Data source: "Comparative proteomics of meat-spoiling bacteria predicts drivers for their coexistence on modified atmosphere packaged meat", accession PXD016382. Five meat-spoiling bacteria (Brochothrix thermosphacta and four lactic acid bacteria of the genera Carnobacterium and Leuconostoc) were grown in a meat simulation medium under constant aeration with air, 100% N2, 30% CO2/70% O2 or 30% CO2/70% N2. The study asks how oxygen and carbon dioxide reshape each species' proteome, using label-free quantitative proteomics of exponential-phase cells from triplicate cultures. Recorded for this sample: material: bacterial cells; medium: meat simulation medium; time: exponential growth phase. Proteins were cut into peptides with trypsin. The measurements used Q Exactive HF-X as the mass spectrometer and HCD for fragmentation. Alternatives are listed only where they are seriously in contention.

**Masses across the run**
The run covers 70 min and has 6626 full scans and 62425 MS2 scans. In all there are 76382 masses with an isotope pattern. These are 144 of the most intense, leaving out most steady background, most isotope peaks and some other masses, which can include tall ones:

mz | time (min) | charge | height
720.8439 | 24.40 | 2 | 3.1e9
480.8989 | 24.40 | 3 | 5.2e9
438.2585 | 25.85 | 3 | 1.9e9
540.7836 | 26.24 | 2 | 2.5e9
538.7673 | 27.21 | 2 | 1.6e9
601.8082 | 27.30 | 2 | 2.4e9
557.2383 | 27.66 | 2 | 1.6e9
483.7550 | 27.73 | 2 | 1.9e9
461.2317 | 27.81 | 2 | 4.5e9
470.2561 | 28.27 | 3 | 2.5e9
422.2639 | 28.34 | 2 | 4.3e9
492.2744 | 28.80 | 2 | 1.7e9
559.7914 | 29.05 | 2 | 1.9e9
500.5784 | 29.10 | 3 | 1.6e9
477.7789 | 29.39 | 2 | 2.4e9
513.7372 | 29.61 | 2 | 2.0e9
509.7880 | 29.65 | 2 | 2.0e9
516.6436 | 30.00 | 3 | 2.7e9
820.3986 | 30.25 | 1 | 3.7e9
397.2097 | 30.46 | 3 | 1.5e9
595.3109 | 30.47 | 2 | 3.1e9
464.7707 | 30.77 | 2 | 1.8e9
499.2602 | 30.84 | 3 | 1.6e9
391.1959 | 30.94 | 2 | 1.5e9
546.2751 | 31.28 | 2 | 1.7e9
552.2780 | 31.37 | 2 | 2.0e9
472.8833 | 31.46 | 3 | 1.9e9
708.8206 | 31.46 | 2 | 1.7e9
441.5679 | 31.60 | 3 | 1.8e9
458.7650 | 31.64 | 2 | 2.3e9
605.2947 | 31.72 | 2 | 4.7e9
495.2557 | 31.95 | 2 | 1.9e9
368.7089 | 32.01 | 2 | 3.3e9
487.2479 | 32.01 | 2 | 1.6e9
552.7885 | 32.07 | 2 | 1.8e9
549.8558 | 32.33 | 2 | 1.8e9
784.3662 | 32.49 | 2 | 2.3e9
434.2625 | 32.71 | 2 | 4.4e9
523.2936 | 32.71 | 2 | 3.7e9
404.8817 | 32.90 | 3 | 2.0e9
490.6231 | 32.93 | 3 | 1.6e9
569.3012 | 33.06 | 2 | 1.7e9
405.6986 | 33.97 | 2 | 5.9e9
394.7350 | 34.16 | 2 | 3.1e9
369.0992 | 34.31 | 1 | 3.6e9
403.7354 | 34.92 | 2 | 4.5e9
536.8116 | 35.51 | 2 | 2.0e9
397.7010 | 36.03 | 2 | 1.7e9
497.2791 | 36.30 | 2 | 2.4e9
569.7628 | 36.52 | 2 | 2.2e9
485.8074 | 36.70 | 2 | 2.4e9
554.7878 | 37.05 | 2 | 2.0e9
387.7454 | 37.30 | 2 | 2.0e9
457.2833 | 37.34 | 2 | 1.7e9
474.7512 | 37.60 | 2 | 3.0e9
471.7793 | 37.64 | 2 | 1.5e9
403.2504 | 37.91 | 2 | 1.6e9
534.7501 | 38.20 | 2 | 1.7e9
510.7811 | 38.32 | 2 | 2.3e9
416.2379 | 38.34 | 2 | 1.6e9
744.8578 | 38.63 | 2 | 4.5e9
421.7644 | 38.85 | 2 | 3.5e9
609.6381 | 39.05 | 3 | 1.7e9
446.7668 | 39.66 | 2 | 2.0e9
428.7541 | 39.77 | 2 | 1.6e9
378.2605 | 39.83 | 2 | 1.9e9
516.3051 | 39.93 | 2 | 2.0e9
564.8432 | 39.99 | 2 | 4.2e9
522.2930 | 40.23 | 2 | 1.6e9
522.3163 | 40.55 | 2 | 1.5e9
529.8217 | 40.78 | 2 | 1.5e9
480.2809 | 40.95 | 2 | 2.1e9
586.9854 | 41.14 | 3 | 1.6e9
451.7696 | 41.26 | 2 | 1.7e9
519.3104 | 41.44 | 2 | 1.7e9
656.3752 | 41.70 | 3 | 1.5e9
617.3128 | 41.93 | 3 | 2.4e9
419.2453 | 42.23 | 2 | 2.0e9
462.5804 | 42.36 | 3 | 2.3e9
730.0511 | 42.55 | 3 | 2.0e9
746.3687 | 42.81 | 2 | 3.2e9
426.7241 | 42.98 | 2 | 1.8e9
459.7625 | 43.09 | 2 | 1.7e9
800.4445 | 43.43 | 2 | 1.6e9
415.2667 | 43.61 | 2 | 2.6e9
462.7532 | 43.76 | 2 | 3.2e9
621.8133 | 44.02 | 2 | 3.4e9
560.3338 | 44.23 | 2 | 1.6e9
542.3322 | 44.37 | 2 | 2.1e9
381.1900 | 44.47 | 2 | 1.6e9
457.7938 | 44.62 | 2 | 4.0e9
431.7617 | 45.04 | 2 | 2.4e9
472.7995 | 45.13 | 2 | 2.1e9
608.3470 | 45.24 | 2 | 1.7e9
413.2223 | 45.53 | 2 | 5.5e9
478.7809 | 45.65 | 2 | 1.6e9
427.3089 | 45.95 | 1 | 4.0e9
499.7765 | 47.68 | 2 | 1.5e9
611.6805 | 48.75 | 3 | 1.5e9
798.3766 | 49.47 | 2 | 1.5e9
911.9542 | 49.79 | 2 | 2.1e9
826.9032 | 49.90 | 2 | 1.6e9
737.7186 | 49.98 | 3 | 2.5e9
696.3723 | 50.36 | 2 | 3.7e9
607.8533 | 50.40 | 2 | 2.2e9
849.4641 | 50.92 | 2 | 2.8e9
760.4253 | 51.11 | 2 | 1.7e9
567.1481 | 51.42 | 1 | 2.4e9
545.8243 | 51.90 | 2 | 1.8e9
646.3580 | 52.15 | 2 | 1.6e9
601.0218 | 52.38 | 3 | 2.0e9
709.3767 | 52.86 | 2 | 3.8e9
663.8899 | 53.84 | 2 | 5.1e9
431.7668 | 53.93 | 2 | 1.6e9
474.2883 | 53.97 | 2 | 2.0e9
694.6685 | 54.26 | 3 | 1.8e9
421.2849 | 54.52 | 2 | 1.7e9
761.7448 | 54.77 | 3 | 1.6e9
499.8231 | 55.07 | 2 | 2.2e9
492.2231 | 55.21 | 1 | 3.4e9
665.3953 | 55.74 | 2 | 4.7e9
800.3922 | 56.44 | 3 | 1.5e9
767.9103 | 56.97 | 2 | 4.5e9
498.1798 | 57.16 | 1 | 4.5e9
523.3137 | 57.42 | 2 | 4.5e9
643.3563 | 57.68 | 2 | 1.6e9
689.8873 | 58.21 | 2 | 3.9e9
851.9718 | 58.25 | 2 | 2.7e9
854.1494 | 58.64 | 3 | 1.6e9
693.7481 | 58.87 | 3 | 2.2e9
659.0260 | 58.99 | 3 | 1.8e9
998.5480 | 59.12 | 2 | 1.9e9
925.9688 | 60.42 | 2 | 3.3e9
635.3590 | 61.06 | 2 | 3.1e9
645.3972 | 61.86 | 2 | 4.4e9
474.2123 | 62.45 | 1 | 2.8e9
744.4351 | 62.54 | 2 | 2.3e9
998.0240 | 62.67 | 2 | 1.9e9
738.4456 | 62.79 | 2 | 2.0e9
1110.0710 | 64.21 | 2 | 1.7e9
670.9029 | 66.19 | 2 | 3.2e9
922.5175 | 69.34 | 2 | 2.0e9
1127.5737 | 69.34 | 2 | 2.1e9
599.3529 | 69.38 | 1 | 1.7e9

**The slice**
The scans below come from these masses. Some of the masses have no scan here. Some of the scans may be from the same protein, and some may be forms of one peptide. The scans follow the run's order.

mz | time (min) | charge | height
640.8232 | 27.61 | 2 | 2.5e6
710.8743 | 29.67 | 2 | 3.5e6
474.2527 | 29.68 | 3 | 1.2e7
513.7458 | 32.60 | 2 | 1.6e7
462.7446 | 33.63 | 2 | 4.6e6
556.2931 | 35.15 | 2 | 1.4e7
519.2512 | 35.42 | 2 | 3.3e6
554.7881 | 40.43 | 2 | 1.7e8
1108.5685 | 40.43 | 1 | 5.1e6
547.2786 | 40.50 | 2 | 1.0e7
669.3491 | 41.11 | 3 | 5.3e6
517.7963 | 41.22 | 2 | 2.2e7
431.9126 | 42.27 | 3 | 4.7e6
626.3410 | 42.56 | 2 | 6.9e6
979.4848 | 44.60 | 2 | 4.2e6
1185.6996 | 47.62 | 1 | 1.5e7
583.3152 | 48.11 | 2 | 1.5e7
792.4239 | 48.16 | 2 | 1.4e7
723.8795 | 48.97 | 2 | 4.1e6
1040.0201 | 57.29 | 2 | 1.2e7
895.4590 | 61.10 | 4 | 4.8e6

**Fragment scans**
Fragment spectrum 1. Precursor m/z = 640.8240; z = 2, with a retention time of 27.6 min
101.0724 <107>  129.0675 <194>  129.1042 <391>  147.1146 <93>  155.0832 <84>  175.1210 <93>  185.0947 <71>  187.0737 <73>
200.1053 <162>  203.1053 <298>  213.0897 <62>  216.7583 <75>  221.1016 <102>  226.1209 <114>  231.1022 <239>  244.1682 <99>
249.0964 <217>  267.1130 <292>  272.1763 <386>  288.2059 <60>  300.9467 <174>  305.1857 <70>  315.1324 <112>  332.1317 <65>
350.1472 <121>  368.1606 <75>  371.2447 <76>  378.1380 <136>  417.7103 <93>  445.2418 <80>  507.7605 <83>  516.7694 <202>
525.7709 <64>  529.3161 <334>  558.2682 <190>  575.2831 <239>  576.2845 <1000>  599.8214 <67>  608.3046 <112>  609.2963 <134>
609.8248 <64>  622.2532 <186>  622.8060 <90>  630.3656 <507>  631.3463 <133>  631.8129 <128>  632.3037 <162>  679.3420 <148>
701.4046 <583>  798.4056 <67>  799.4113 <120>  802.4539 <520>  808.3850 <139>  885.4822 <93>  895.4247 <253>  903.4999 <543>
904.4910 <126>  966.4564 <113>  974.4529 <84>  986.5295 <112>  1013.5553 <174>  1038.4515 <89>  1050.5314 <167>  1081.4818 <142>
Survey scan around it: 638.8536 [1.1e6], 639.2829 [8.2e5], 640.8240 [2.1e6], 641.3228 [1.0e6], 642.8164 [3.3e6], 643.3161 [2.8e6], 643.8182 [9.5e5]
Assigned peaks:
y(1) 175.1210
a(2) 203.1053
b(2)-H2O 213.0897
b(2) 231.1022
y(2) 272.1763
y(3) 371.2447
b(3) 378.1380
y(10)-H2O^2 516.7694
y(10)^2 525.7709
y(5) 529.3161
y(6) 630.3656
p-H2O^2 631.8129
p-NH3^2 632.3037
y(7) 701.4046
y(8) 802.4539
y(9)-H2O 885.4822
y(9) 903.4999
y(10) 1050.5314
Candidate: TEM(ox)TTATGTVPR
How sure: very likely
From: Penicillin-binding protein 2 (RAK27_06290, A0AAW9K055)

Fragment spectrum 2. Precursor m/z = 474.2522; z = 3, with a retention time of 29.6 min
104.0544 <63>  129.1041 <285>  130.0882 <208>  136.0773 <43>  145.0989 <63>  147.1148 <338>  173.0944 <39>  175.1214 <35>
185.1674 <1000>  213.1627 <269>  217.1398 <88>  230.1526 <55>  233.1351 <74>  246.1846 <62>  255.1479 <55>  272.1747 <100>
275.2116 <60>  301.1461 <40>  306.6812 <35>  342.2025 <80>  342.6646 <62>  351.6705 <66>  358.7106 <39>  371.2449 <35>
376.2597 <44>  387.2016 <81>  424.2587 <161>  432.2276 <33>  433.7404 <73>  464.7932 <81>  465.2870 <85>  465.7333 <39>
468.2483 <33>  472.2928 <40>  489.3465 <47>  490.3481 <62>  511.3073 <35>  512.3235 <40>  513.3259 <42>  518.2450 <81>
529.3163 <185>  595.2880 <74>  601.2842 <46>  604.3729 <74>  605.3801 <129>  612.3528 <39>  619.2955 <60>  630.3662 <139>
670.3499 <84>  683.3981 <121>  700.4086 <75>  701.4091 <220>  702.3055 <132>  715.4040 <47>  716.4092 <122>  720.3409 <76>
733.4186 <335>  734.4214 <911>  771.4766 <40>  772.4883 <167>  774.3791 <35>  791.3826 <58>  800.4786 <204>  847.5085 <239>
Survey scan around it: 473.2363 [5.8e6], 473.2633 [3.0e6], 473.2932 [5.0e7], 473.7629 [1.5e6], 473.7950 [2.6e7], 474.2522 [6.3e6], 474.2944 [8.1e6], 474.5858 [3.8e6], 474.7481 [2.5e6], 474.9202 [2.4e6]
Against scan 1, this peptide measures about 140.10 Da heavier. Recurring here: scan 1's y(1), y(2), y(3), y(5), y(6) and y(7). Moved by the same mass: that scan's b(3) to 518.2450 (b(4) here).
Assigned peaks:
imm. M 104.0544
y(1) 175.1214
y(2)-NH3 255.1479
y(2) 272.1747
b(5)-H2O^2 301.1461
y(6)-H2O^2 306.6812
y(7)-H2O^2 342.2025
b(6)-H2O^2 351.6705
y(3) 371.2449
b(3) 387.2016
p-H2O^3 468.2483
y(4) 472.2928
y(5)-H2O 511.3073
b(4) 518.2450
y(5) 529.3163
b(5)-H2O 601.2842
y(6)-H2O 612.3528
b(5) 619.2955
y(6) 630.3662
y(7)-H2O 683.3981
y(7) 701.4091
b(6) 720.3409
b(7) 791.3826
Candidate: RTEMTTATGTVPR
How sure: near certain
From: Penicillin-binding protein 2 (RAK27_06290, A0AAW9K055)

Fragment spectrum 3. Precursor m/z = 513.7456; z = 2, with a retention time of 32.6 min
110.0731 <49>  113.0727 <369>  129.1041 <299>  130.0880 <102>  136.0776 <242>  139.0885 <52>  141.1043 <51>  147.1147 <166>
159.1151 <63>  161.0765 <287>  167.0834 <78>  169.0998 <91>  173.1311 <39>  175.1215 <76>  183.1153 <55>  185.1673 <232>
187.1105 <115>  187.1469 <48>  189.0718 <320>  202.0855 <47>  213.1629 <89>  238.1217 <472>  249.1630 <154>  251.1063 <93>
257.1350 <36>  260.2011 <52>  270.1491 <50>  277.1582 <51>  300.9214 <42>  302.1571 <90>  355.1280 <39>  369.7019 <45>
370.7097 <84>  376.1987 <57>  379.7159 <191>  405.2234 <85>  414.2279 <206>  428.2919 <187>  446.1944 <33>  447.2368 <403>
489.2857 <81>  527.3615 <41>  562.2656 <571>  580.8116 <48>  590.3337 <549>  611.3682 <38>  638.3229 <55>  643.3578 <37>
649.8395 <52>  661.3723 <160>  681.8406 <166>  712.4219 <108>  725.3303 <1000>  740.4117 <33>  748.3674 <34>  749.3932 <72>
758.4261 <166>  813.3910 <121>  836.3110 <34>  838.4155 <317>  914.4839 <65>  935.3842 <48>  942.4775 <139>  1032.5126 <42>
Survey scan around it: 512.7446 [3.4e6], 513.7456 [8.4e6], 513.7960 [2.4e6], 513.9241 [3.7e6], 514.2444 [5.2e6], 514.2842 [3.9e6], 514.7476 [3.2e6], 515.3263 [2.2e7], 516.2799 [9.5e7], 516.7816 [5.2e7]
Assigned peaks:
imm. Y 136.0776
a(2) 161.0765
y(1) 175.1215
b(2) 189.0718
b(3) 302.1571
y(4) 447.2368
y(5) 562.2656
y(6) 725.3303
y(7) 838.4155
Candidate: GMIYDSQGR
How sure: near certain
From: Penicillin-binding protein 2 (RAK27_06290, A0AAW9K055)

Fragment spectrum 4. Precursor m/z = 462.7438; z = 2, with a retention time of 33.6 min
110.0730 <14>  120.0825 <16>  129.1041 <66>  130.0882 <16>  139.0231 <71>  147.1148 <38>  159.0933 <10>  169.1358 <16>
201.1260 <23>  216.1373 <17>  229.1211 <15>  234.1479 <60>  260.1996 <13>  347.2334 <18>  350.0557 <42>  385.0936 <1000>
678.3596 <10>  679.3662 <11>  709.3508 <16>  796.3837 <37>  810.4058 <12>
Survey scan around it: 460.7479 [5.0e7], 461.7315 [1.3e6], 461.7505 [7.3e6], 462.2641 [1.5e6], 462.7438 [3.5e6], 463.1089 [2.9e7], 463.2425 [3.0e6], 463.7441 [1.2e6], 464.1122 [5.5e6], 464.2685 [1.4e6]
Assigned peaks:
imm. F 120.0825
imm. W 159.0933
b(2) 216.1373
y(5) 709.3508
y(6) 796.3837
Candidate: KSSWFNR
How sure: very likely
From: Penicillin-binding protein 2 (RAK27_06290, A0AAW9K055)

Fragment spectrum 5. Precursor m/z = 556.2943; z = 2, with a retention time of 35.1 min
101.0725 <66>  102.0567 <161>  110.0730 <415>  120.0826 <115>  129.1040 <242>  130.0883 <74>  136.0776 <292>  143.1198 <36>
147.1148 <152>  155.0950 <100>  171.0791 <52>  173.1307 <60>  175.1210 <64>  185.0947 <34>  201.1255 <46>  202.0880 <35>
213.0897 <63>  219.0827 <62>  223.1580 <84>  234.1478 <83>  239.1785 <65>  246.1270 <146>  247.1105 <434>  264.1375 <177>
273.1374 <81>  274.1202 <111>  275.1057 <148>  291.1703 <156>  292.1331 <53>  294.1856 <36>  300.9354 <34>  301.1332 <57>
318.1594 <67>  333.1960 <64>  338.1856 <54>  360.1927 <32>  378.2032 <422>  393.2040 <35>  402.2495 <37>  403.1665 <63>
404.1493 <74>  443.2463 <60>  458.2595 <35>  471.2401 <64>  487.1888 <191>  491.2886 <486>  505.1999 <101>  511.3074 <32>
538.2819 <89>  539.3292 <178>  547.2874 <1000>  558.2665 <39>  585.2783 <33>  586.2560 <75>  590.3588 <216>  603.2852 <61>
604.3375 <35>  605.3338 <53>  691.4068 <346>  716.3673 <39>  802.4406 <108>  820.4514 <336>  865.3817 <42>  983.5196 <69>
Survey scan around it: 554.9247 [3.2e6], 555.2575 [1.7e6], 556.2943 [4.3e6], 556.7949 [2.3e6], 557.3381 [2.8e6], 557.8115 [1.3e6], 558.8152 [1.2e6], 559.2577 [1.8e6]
Assigned peaks:
a(1) 101.0725
imm. E 102.0567
y(1)-H2O 129.1040
y(1)-NH3 130.0883
imm. Y 136.0776
y(1) 147.1148
int. TV-CO 173.1307
int. TV 201.1255
y(2) 234.1478
a(2) 264.1375
b(2)-H2O 274.1202
b(2)-NH3 275.1057
y(3) 291.1703
b(2) 292.1331
y(4)-H2O 360.1927
y(4) 378.2032
b(3)-H2O 403.1665
b(3)-NH3 404.1493
y(5) 491.2886
b(4)-NH3 505.1999
p-H2O^2 547.2874
y(6) 590.3588
b(5)-H2O 603.2852
y(7) 691.4068
b(6)-H2O 716.3673
y(8)-H2O 802.4406
y(8) 820.4514
y(9) 983.5196
Candidate: QYETVLSGSK
How sure: near certain
From: Penicillin-binding protein 2 (RAK27_06290, A0AAW9K055)

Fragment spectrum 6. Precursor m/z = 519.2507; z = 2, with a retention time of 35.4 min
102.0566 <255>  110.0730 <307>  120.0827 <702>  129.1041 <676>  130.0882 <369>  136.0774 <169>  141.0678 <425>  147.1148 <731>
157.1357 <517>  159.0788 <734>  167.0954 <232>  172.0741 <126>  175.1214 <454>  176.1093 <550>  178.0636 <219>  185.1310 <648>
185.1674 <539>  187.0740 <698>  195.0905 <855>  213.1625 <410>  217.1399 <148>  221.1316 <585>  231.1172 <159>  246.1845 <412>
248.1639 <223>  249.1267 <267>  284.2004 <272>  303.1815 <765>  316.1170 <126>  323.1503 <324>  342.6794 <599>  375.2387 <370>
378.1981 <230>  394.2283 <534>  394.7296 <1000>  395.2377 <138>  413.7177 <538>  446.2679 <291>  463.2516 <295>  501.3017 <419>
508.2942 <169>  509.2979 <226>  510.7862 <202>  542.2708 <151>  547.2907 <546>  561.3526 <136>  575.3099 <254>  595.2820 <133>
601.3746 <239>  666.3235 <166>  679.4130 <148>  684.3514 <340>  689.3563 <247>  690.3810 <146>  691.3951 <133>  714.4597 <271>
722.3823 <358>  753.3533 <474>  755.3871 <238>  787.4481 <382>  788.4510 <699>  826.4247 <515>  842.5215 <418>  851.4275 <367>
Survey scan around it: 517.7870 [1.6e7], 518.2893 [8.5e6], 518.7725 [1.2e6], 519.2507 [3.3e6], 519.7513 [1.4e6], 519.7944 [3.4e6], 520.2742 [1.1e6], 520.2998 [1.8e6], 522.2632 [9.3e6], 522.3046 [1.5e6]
Assigned peaks:
imm. E 102.0566
imm. F 120.0827
y(1)-H2O 129.1041
y(1)-NH3 130.0882
y(1) 147.1148
a(2) 159.0788
b(2) 187.0740
y(2) 246.1845
b(3) 316.1170
y(4) 446.2679
y(5) 575.3099
y(6) 722.3823
y(7) 851.4275
Candidate: GEEFEAEVK
How sure: near certain
From: Penicillin-binding protein 2 (RAK27_06290, A0AAW9K055)
Likely also present: ALVSAAEM(ox)TK (2+, m/z 518.78): b(2) 185.1310, y(2) 248.1639, b(3) 284.2004, y(5) 595.2820, y(6) 666.3235, y(7) 753.3533

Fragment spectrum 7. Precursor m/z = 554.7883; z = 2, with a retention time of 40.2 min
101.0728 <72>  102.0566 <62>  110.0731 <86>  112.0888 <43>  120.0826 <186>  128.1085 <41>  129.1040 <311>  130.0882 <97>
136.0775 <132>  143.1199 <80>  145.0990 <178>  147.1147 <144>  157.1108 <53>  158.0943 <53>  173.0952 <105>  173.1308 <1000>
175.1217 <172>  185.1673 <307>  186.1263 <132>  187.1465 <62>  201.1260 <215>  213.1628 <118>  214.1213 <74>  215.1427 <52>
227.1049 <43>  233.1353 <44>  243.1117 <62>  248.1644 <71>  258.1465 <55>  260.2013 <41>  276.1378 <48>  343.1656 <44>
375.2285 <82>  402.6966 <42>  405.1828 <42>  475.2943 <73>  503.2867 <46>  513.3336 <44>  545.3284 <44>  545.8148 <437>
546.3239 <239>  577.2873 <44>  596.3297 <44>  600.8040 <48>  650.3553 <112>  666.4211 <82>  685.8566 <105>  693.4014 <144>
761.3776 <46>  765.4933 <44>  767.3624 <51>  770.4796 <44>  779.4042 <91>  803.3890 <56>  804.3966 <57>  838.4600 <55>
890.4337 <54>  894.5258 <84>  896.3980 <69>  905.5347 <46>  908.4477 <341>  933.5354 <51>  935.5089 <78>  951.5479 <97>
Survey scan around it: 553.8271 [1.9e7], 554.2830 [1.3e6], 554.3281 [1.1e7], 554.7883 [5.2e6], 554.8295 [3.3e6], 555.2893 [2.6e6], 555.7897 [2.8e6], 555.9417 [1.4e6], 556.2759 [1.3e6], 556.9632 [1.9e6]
Assigned peaks:
imm. Q 101.0728
imm. E 102.0566
imm. F 120.0826
y(1)-H2O 129.1040
y(1)-NH3 130.0882
y(1) 147.1147
a(2) 173.1308
b(2) 201.1260
y(2)-H2O 258.1465
y(3) 375.2285
int. EFQ 405.1828
y(4) 503.2867
y(5) 650.3553
y(6) 779.4042
y(7)-H2O 890.4337
y(7) 908.4477
Candidate: SIEEFQVEK
How sure: near certain
From: Thioredoxin family protein (RAK27_15660, A0AAW9JU58)

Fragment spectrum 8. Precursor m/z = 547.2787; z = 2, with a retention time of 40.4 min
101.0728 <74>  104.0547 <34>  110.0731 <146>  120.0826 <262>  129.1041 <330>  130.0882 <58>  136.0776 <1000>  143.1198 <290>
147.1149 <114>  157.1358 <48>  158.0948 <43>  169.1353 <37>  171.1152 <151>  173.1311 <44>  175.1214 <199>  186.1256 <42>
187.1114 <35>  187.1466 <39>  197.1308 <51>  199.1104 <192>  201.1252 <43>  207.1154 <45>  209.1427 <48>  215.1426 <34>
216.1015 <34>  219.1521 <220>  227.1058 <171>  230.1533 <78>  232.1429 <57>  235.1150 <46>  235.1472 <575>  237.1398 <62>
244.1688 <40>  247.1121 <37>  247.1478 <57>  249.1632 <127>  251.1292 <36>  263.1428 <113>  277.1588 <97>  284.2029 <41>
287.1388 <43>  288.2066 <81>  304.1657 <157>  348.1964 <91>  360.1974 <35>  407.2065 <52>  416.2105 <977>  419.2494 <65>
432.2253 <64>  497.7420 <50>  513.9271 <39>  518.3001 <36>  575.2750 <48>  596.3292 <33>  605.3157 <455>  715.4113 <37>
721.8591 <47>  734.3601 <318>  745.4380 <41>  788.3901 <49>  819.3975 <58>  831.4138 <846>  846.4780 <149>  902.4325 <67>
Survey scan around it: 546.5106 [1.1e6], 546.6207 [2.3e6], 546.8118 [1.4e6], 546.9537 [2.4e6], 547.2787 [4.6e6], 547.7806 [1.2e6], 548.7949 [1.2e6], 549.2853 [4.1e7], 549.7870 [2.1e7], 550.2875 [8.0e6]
Assigned peaks:
imm. M 104.0547
imm. Y 136.0776
y(1)-NH3 158.0948
y(1) 175.1214
int. PE-CO 199.1104
int. PE 227.1058
a(2) 235.1472
b(2) 263.1428
y(2) 288.2066
b(3) 360.1974
y(7)-H2O^2 407.2065
y(7)^2 416.2105
y(3) 419.2494
y(8)^2 497.7420
y(5) 605.3157
y(6) 734.3601
y(7) 831.4138
Candidate: VYPEGEMLR
How sure: near certain
From: Penicillin-binding protein 2 (RAK27_06290, A0AAW9K055)

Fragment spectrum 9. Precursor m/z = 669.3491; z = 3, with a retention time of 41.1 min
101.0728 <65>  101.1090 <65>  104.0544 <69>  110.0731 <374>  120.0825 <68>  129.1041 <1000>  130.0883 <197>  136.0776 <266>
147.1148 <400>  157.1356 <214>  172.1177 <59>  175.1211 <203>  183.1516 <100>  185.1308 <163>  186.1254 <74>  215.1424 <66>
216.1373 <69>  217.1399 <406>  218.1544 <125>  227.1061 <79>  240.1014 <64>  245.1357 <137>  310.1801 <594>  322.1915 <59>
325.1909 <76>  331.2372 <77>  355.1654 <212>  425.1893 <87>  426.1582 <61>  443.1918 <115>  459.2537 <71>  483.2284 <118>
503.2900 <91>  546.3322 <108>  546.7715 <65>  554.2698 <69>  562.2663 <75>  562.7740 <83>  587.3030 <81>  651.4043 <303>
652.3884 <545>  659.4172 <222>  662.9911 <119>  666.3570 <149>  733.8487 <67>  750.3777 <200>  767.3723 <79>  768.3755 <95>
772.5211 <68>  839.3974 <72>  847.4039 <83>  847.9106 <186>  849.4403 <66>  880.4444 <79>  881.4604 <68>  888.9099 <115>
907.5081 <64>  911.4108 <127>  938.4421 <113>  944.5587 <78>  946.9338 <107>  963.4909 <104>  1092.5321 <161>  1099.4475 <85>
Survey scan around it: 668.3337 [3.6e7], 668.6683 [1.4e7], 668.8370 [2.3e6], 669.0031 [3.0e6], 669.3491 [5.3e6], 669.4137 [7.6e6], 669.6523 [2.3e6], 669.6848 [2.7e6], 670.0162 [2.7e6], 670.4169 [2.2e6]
Assigned peaks:
imm. K 101.1090
y(1)-H2O 129.1041
y(1)-NH3 130.0883
y(1) 147.1148
b(2) 216.1373
y(2) 218.1544
y(3) 331.2372
y(5) 546.3322
y(6) 659.4172
y(9) 944.5587
Candidate: SKSETETNANGDIINTIAK
How sure: very likely
From: Penicillin-binding protein 2 (RAK27_06290, A0AAW9K055)
Likely also present: MIENVYQHFR (2+, m/z 668.84): y(1) 175.1211, b(2) 245.1357, y(2) 322.1915, y(3) 459.2537, y(5) 750.3777, y(7) 963.4909, y(8) 1092.5321

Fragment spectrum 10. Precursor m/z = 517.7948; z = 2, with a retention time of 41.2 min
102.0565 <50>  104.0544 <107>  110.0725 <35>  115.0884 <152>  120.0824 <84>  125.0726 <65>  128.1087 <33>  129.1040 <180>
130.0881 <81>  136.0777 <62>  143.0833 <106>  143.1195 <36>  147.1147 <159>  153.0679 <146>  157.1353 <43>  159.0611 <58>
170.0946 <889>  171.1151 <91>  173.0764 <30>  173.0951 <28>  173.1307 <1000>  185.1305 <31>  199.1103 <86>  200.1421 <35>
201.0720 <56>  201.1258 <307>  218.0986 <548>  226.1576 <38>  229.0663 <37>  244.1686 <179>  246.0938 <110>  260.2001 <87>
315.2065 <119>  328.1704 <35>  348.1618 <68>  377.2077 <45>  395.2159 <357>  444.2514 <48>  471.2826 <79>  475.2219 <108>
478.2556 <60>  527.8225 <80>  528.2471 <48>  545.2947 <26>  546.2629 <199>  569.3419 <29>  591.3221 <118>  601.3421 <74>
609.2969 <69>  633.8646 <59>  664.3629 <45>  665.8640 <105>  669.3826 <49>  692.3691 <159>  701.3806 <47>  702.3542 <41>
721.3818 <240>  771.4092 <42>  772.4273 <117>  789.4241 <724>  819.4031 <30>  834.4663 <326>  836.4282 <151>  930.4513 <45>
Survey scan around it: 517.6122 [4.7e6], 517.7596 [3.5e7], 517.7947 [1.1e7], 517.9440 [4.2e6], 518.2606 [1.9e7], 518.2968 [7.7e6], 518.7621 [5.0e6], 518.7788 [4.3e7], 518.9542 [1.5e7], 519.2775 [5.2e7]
Assigned peaks:
imm. E 102.0565
y(1)-H2O 129.1040
y(1)-NH3 130.0881
y(1) 147.1147
a(2) 173.1307
b(2) 201.1258
y(3) 377.2077
y(4) 478.2556
y(6) 664.3629
y(7) 721.3818
y(8) 834.4663
Candidate: SILGSVTTEK
How sure: very likely
From: Penicillin-binding protein 2 (RAK27_06290, A0AAW9K055)
Likely also present: NMPTFEAPK (2+, m/z 517.76): y(2) 244.1686, b(2) 246.0938, y(3) 315.2065, y(4) 444.2514, y(5) 591.3221, y(6) 692.3691, y(7) 789.4241

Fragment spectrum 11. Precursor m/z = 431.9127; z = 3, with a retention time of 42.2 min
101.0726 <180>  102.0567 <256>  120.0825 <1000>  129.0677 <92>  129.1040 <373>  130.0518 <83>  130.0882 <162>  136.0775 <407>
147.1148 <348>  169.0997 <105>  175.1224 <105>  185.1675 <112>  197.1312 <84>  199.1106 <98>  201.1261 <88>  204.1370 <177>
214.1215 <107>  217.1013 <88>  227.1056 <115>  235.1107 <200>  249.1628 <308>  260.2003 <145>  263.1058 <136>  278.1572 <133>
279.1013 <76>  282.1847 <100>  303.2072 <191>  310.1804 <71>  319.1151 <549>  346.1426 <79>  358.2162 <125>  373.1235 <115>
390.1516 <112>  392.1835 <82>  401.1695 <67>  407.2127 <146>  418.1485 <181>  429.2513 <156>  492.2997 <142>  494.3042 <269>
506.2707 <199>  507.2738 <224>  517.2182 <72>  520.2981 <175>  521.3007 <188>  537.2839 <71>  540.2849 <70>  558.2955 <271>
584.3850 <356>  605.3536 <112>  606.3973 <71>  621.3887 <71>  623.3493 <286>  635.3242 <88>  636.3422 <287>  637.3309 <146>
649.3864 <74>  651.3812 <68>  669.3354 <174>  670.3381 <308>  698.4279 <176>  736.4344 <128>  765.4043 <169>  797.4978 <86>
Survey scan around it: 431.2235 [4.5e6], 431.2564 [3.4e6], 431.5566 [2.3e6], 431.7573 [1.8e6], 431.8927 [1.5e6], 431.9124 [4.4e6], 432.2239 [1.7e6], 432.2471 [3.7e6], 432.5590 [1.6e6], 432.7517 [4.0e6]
Assigned peaks:
imm. Q 101.0726
imm. E 102.0567
imm. F 120.0825
y(1)-H2O 129.1040
y(1)-NH3 130.0882
y(1) 147.1148
y(3)^2 204.1370
y(2) 260.2003
b(3) 358.2162
b(4) 429.2513
y(4) 494.3042
b(5)-H2O 540.2849
b(5) 558.2955
y(5) 623.3493
y(6) 736.4344
Candidate: KTQAEIESFIK
How sure: near certain
From: Thioredoxin family protein (RAK27_15660, A0AAW9JU58)

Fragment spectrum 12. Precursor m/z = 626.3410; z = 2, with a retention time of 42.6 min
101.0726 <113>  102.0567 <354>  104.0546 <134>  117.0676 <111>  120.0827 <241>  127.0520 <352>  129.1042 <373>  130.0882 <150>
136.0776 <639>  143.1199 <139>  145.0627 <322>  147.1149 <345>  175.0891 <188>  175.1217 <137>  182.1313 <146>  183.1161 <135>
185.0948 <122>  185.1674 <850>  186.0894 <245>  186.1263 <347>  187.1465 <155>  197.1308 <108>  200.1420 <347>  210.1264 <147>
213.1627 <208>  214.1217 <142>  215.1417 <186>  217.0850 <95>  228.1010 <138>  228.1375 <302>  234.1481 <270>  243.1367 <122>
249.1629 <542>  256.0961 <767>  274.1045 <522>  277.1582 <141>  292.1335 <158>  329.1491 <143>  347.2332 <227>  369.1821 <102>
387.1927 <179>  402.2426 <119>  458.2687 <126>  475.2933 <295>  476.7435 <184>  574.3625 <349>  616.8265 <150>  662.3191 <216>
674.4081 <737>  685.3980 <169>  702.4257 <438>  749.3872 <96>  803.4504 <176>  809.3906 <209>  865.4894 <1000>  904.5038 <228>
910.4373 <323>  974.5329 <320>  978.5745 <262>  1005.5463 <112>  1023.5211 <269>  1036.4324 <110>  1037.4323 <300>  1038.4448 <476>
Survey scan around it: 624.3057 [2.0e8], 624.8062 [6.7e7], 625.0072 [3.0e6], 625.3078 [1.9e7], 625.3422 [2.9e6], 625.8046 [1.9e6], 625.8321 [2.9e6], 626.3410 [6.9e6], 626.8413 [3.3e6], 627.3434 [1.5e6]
Assigned peaks:
imm. Q 101.0726
imm. E 102.0567
a(2) 117.0676
b(2)-H2O 127.0520
y(1)-H2O 129.1042
y(1)-NH3 130.0882
imm. Y 136.0776
b(2) 145.0627
y(1) 147.1149
y(2) 234.1481
b(3)-H2O 256.0961
b(3) 274.1045
y(3) 347.2332
b(4)-H2O 369.1821
b(4) 387.1927
y(4)-NH3 458.2687
y(4) 475.2933
y(5) 574.3625
y(6)-NH3 685.3980
y(6) 702.4257
y(7) 865.4894
y(8) 978.5745
Candidate: GSELYQVQLSK
How sure: near certain
From: Penicillin-binding protein 2 (RAK27_06290, A0AAW9K055)
Likely also present: SGTTTEPAIAFR (2+, m/z 625.83): y(1) 175.1217, y(6) 674.4081, y(7) 803.4504, y(8) 904.5038, y(9) 1005.5463

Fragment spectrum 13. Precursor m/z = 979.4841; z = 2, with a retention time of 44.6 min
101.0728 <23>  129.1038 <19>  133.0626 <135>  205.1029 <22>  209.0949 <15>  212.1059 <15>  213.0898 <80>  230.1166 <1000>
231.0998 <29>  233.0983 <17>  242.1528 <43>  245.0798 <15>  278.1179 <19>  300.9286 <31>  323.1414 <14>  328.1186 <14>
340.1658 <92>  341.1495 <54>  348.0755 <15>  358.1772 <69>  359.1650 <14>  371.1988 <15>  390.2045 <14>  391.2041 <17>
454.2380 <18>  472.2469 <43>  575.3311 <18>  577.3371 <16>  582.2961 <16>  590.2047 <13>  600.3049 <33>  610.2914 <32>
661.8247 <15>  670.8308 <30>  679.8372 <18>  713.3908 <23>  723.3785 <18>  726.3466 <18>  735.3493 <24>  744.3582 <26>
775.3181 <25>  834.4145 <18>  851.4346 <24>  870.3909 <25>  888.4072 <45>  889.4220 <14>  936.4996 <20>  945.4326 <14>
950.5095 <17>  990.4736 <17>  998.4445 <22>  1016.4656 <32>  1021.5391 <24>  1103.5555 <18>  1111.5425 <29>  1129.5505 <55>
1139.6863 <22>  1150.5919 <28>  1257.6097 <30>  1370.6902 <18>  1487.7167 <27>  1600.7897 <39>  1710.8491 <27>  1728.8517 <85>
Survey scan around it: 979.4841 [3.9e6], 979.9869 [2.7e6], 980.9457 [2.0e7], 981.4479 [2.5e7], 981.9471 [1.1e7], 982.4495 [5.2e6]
Assigned peaks:
imm. Q 101.0728
y(1) 133.0626
y(2)-H2O 212.1059
b(2)-H2O 213.0898
y(2) 230.1166
b(2) 231.0998
int. LQ 242.1528
int. DE 245.0798
b(3)-H2O 328.1186
y(3)-H2O 340.1658
y(3)-NH3 341.1495
y(3) 358.1772
int. ELQ 371.1988
y(4)-NH3 454.2380
int. LQTE 472.2469
y(5)-H2O 582.2961
b(5) 590.2047
y(5) 600.3049
b(13)-H2O^2 670.8308
b(13)^2 679.8372
b(14)-H2O^2 735.3493
b(14)^2 744.3582
b(7) 775.3181
b(8)-H2O 870.3909
b(8) 888.4072
b(9) 945.4326
b(10)-H2O 998.4445
b(10) 1016.4656
b(11)-H2O 1111.5425
b(11) 1129.5505
b(12) 1257.6097
b(14) 1487.7167
b(15) 1600.7897
b(16)-H2O 1710.8491
b(16) 1728.8517
Candidate: ETDEDGKLGALQTELQPN
How sure: near certain
From: Penicillin-binding protein 2 (RAK27_06290, A0AAW9K055)

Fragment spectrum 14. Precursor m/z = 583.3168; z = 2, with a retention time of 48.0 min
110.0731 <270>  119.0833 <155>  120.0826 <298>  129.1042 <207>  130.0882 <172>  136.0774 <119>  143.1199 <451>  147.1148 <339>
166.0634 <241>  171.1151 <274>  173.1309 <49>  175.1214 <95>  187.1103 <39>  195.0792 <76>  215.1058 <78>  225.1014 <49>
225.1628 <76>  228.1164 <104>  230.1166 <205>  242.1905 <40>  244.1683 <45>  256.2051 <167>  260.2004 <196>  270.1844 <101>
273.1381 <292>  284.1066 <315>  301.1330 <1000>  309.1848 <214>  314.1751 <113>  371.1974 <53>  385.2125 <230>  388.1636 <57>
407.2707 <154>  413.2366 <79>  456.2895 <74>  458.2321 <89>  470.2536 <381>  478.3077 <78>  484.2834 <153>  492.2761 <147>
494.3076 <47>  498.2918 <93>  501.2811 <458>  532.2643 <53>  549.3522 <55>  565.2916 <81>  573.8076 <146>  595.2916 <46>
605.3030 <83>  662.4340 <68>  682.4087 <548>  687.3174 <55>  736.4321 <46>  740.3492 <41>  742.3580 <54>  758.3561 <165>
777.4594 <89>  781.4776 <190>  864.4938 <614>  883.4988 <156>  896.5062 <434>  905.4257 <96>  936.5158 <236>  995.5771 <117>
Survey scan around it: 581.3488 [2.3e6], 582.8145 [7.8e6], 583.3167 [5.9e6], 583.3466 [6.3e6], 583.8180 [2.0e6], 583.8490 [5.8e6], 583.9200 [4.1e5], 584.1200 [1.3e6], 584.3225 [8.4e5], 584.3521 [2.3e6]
Assigned peaks:
imm. H 110.0731
imm. F 120.0826
y(1)-H2O 129.1042
y(1)-NH3 130.0882
imm. Y 136.0774
y(1) 147.1148
int. HS 225.1014
y(2)-H2O 242.1905
y(2) 260.2004
a(2) 273.1381
b(2) 301.1330
int. DLAA 371.1974
b(3) 388.1636
y(3) 407.2707
y(4) 478.3077
y(9)-H2O^2 492.2761
y(9)^2 501.2811
p-H2O^2 573.8076
y(6) 662.4340
b(6) 687.3174
b(7)-H2O 740.3492
b(7) 758.3561
y(7) 777.4594
y(8) 864.4938
b(8) 905.4257
Candidate: YHSDLAAFLK selected as M+1
How sure: very likely
Likely also present: GLVDVVIGTHR (2+, m/z 583.35): b(2) 171.1151, y(1) 175.1214, b(3) 270.1844, b(4) 385.2125, y(4) 470.2536, b(5) 484.2834, y(6) 682.4087, y(7) 781.4776, y(8) 896.5062, y(9) 995.5771

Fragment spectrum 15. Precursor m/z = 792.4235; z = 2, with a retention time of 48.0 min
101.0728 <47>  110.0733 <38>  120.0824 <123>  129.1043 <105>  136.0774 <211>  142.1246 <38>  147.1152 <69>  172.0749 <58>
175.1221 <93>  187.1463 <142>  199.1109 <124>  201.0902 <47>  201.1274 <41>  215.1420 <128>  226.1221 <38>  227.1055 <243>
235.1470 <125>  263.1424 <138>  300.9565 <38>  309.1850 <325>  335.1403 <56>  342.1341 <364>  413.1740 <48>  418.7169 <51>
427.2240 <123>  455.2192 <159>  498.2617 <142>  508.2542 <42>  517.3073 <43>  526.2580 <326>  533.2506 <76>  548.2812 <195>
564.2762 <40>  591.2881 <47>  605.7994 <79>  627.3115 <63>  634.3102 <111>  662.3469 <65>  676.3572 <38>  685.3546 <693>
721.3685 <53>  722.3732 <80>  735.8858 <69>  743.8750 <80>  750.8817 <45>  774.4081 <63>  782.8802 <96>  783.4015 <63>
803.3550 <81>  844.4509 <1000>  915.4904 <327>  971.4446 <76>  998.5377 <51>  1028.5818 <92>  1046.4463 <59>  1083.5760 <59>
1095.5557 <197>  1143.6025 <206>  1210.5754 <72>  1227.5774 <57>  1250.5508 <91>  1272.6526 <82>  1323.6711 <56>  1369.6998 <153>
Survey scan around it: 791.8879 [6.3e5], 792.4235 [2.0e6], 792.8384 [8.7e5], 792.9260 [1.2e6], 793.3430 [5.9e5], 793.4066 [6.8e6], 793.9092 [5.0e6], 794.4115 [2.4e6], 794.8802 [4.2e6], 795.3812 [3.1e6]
Assigned peaks:
imm. Q 101.0728
y(1)-H2O 129.1043
y(1) 147.1152
a(2) 187.1463
b(2) 215.1420
int. PED 342.1341
int. PEDL 455.2192
int. PEDLA 526.2580
y(5) 634.3102
y(12)^2 685.3546
b(7)-H2O 722.3732
y(13)^2 735.8858
y(7) 844.4509
y(8) 915.4904
y(9) 1028.5818
y(10) 1143.6025
y(11) 1272.6526
y(12) 1369.6998
Candidate: ITPEDLAPITEQEK
How sure: near certain
From: Penicillin-binding protein 2 (RAK27_06290, A0AAW9K055)

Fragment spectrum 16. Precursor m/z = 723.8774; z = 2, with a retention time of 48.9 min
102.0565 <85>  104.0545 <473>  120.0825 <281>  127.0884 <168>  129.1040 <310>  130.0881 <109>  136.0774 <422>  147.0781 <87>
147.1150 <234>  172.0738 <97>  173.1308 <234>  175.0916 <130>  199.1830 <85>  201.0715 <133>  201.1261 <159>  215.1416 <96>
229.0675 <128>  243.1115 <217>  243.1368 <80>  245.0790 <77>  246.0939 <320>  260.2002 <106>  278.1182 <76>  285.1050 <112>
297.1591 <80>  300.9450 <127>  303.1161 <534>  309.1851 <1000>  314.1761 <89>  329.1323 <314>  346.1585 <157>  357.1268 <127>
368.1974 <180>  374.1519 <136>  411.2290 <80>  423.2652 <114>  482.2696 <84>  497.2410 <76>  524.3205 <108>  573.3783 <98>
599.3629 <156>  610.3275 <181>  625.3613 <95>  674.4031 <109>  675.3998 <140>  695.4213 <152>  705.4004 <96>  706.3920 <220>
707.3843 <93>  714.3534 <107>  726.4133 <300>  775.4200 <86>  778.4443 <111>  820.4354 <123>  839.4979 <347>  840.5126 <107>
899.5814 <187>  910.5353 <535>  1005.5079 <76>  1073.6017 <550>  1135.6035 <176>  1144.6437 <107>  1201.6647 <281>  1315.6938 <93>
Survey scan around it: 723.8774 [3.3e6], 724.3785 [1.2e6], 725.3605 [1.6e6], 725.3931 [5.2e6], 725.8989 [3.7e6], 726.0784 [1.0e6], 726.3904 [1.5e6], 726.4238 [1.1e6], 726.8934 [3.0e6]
Assigned peaks:
imm. M 104.0545
y(1)-H2O 129.1040
y(1)-NH3 130.0881
imm. Y 136.0774
y(1) 147.1150
int. NG 172.0738
int. LT 215.1416
b(2)-NH3 229.0675
int. NGA 243.1115
b(2) 246.0939
y(2) 260.2002
b(3)-H2O 285.1050
b(3) 303.1161
a(4) 346.1585
b(4)-NH3 357.1268
b(4) 374.1519
y(3) 423.2652
y(5) 625.3613
y(6) 726.4133
y(7) 839.4979
y(8) 910.5353
y(9) 1073.6017
y(10) 1144.6437
y(11) 1201.6647
Candidate: MNGAYALTTTYIK
How sure: near certain
From: Penicillin-binding protein 2 (RAK27_06290, A0AAW9K055)

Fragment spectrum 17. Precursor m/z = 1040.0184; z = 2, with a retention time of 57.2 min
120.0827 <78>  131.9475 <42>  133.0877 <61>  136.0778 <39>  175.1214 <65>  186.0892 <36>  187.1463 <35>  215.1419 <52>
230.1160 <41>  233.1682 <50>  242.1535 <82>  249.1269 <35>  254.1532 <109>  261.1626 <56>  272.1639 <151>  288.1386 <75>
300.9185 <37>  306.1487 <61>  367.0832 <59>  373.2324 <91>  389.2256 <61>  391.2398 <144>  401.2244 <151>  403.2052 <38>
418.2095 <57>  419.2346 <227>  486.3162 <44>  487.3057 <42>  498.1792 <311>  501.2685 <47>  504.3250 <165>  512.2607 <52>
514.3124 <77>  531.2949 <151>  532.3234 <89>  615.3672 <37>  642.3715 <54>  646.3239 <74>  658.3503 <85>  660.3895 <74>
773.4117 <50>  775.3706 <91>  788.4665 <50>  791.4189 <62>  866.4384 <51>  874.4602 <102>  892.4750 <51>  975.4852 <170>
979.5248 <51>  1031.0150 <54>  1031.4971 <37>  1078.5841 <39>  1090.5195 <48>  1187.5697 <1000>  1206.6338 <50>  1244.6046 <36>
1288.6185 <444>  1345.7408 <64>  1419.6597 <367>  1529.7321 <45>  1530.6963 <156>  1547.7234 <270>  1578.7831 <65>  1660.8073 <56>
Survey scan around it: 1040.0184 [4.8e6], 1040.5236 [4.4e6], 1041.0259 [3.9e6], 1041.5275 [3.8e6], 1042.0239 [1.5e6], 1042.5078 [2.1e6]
Assigned peaks:
imm. F 120.0827
y(1) 175.1214
int. FI-CO 233.1682
int. IQ 242.1535
int. TF 249.1269
b(3)-H2O 254.1532
int. FI 261.1626
b(3) 272.1639
int. GTF-H2O 288.1386
int. GTF 306.1487
int. FIQ 389.2256
a(4) 391.2398
b(4)-H2O 401.2244
y(3) 418.2095
b(4) 419.2346
a(5) 504.3250
b(5)-H2O 514.3124
y(4) 531.2949
b(5) 532.3234
b(6)-H2O 642.3715
y(5) 646.3239
b(7)-H2O 773.4117
y(6) 775.3706
b(7) 791.4189
b(8)-H2O 874.4602
b(8) 892.4750
y(8) 975.4852
p-H2O^2 1031.0150
y(9) 1090.5195
y(10) 1187.5697
y(11) 1288.6185
y(12) 1419.6597
y(13)-NH3 1530.6963
y(13) 1547.7234
y(14) 1660.8073
Candidate: LGTFIQMTPDSIEDLNER
How sure: near certain
From: Penicillin-binding protein 2 (RAK27_06290, A0AAW9K055)

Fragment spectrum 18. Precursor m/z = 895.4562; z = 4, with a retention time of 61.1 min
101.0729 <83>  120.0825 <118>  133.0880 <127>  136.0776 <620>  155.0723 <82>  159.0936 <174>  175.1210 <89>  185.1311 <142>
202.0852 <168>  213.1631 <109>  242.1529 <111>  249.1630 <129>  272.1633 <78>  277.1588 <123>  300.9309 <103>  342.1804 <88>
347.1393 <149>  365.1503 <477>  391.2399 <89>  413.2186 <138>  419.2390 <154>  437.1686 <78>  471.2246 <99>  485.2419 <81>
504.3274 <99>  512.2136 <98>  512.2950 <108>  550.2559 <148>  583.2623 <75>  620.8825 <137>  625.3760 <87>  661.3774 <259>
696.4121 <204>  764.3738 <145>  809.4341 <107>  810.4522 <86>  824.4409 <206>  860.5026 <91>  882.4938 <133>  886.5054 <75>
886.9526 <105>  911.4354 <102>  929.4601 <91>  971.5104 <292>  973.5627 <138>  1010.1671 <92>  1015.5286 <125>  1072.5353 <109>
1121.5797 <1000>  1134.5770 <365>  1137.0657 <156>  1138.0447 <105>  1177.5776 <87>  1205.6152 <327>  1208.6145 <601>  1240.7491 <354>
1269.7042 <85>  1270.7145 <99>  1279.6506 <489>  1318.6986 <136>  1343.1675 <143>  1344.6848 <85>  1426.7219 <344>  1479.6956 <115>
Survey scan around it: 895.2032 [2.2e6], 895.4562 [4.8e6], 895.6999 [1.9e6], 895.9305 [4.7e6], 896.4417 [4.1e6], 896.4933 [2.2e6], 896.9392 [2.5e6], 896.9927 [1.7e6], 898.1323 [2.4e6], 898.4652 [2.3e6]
Assigned peaks:
imm. Q 101.0729
imm. F 120.0825
imm. Y 136.0776
imm. W 159.0936
b(3) 272.1633
a(4) 391.2399
y(3) 413.2186
b(4) 419.2390
y(4) 512.2950
y(5) 625.3760
y(6) 696.4121
y(7) 882.4938
y(23)^3 929.4601
b(9)-H2O 971.5104
y(17)^2 1072.5353
y(18)^2 1137.0657
y(22)^2 1343.1675
Candidate: LGTFIQMTPDSIEDLNERDLQDYWAIVHEK selected as M+2
How sure: very likely
From: Penicillin-binding protein 2 (RAK27_06290, A0AAW9K055)

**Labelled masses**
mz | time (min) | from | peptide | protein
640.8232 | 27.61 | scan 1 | TEM(ox)TTATGTVPR | Penicillin-binding protein 2 (A0AAW9K055)
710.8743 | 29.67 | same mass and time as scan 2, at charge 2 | RTEMTTATGTVPR | Penicillin-binding protein 2 (A0AAW9K055)
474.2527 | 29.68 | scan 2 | RTEMTTATGTVPR | Penicillin-binding protein 2 (A0AAW9K055)
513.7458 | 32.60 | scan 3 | GMIYDSQGR | Penicillin-binding protein 2 (A0AAW9K055)
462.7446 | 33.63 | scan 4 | KSSWFNR | Penicillin-binding protein 2 (A0AAW9K055)
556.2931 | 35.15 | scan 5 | QYETVLSGSK | Penicillin-binding protein 2 (A0AAW9K055)
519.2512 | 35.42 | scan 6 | GEEFEAEVK | Penicillin-binding protein 2 (A0AAW9K055)
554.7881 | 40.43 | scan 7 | SIEEFQVEK | Thioredoxin family protein (A0AAW9JU58)
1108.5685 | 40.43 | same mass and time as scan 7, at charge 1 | SIEEFQVEK | Thioredoxin family protein (A0AAW9JU58)
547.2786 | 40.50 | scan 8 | VYPEGEMLR | Penicillin-binding protein 2 (A0AAW9K055)
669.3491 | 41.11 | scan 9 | SKSETETNANGDIINTIAK | Penicillin-binding protein 2 (A0AAW9K055)
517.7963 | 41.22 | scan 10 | SILGSVTTEK | Penicillin-binding protein 2 (A0AAW9K055)
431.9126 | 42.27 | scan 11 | KTQAEIESFIK | Thioredoxin family protein (A0AAW9JU58)
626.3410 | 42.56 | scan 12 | GSELYQVQLSK | Penicillin-binding protein 2 (A0AAW9K055)
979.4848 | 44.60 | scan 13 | ETDEDGKLGALQTELQPN | Penicillin-binding protein 2 (A0AAW9K055)
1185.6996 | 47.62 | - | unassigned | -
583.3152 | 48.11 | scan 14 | YHSDLAAFLK selected as M+1 | -
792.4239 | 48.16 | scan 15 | ITPEDLAPITEQEK | Penicillin-binding protein 2 (A0AAW9K055)
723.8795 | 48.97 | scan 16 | MNGAYALTTTYIK | Penicillin-binding protein 2 (A0AAW9K055)
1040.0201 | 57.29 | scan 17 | LGTFIQMTPDSIEDLNER | Penicillin-binding protein 2 (A0AAW9K055)
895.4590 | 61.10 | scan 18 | LGTFIQMTPDSIEDLNERDLQDYWAIVHEK selected as M+2 | Penicillin-binding protein 2 (A0AAW9K055)

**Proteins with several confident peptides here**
- Scans 1, 2, 3, 4, 5, 6, 8, 9, 10, 12, 13, 15, 16, 17 and 18: 15 peptides of Penicillin-binding protein 2 (RAK27_06290, A0AAW9K055). These scans cover residues 45-75, 106-135, 150-174, 183-195, 226-244, 274-302, 421-427 and 552-569 of its 684 residues.
- Scans 7 and 11: 2 peptides of Thioredoxin family protein (RAK27_15660, A0AAW9JU58). These scans cover residues 6-14 and 91-101 of its 104 residues.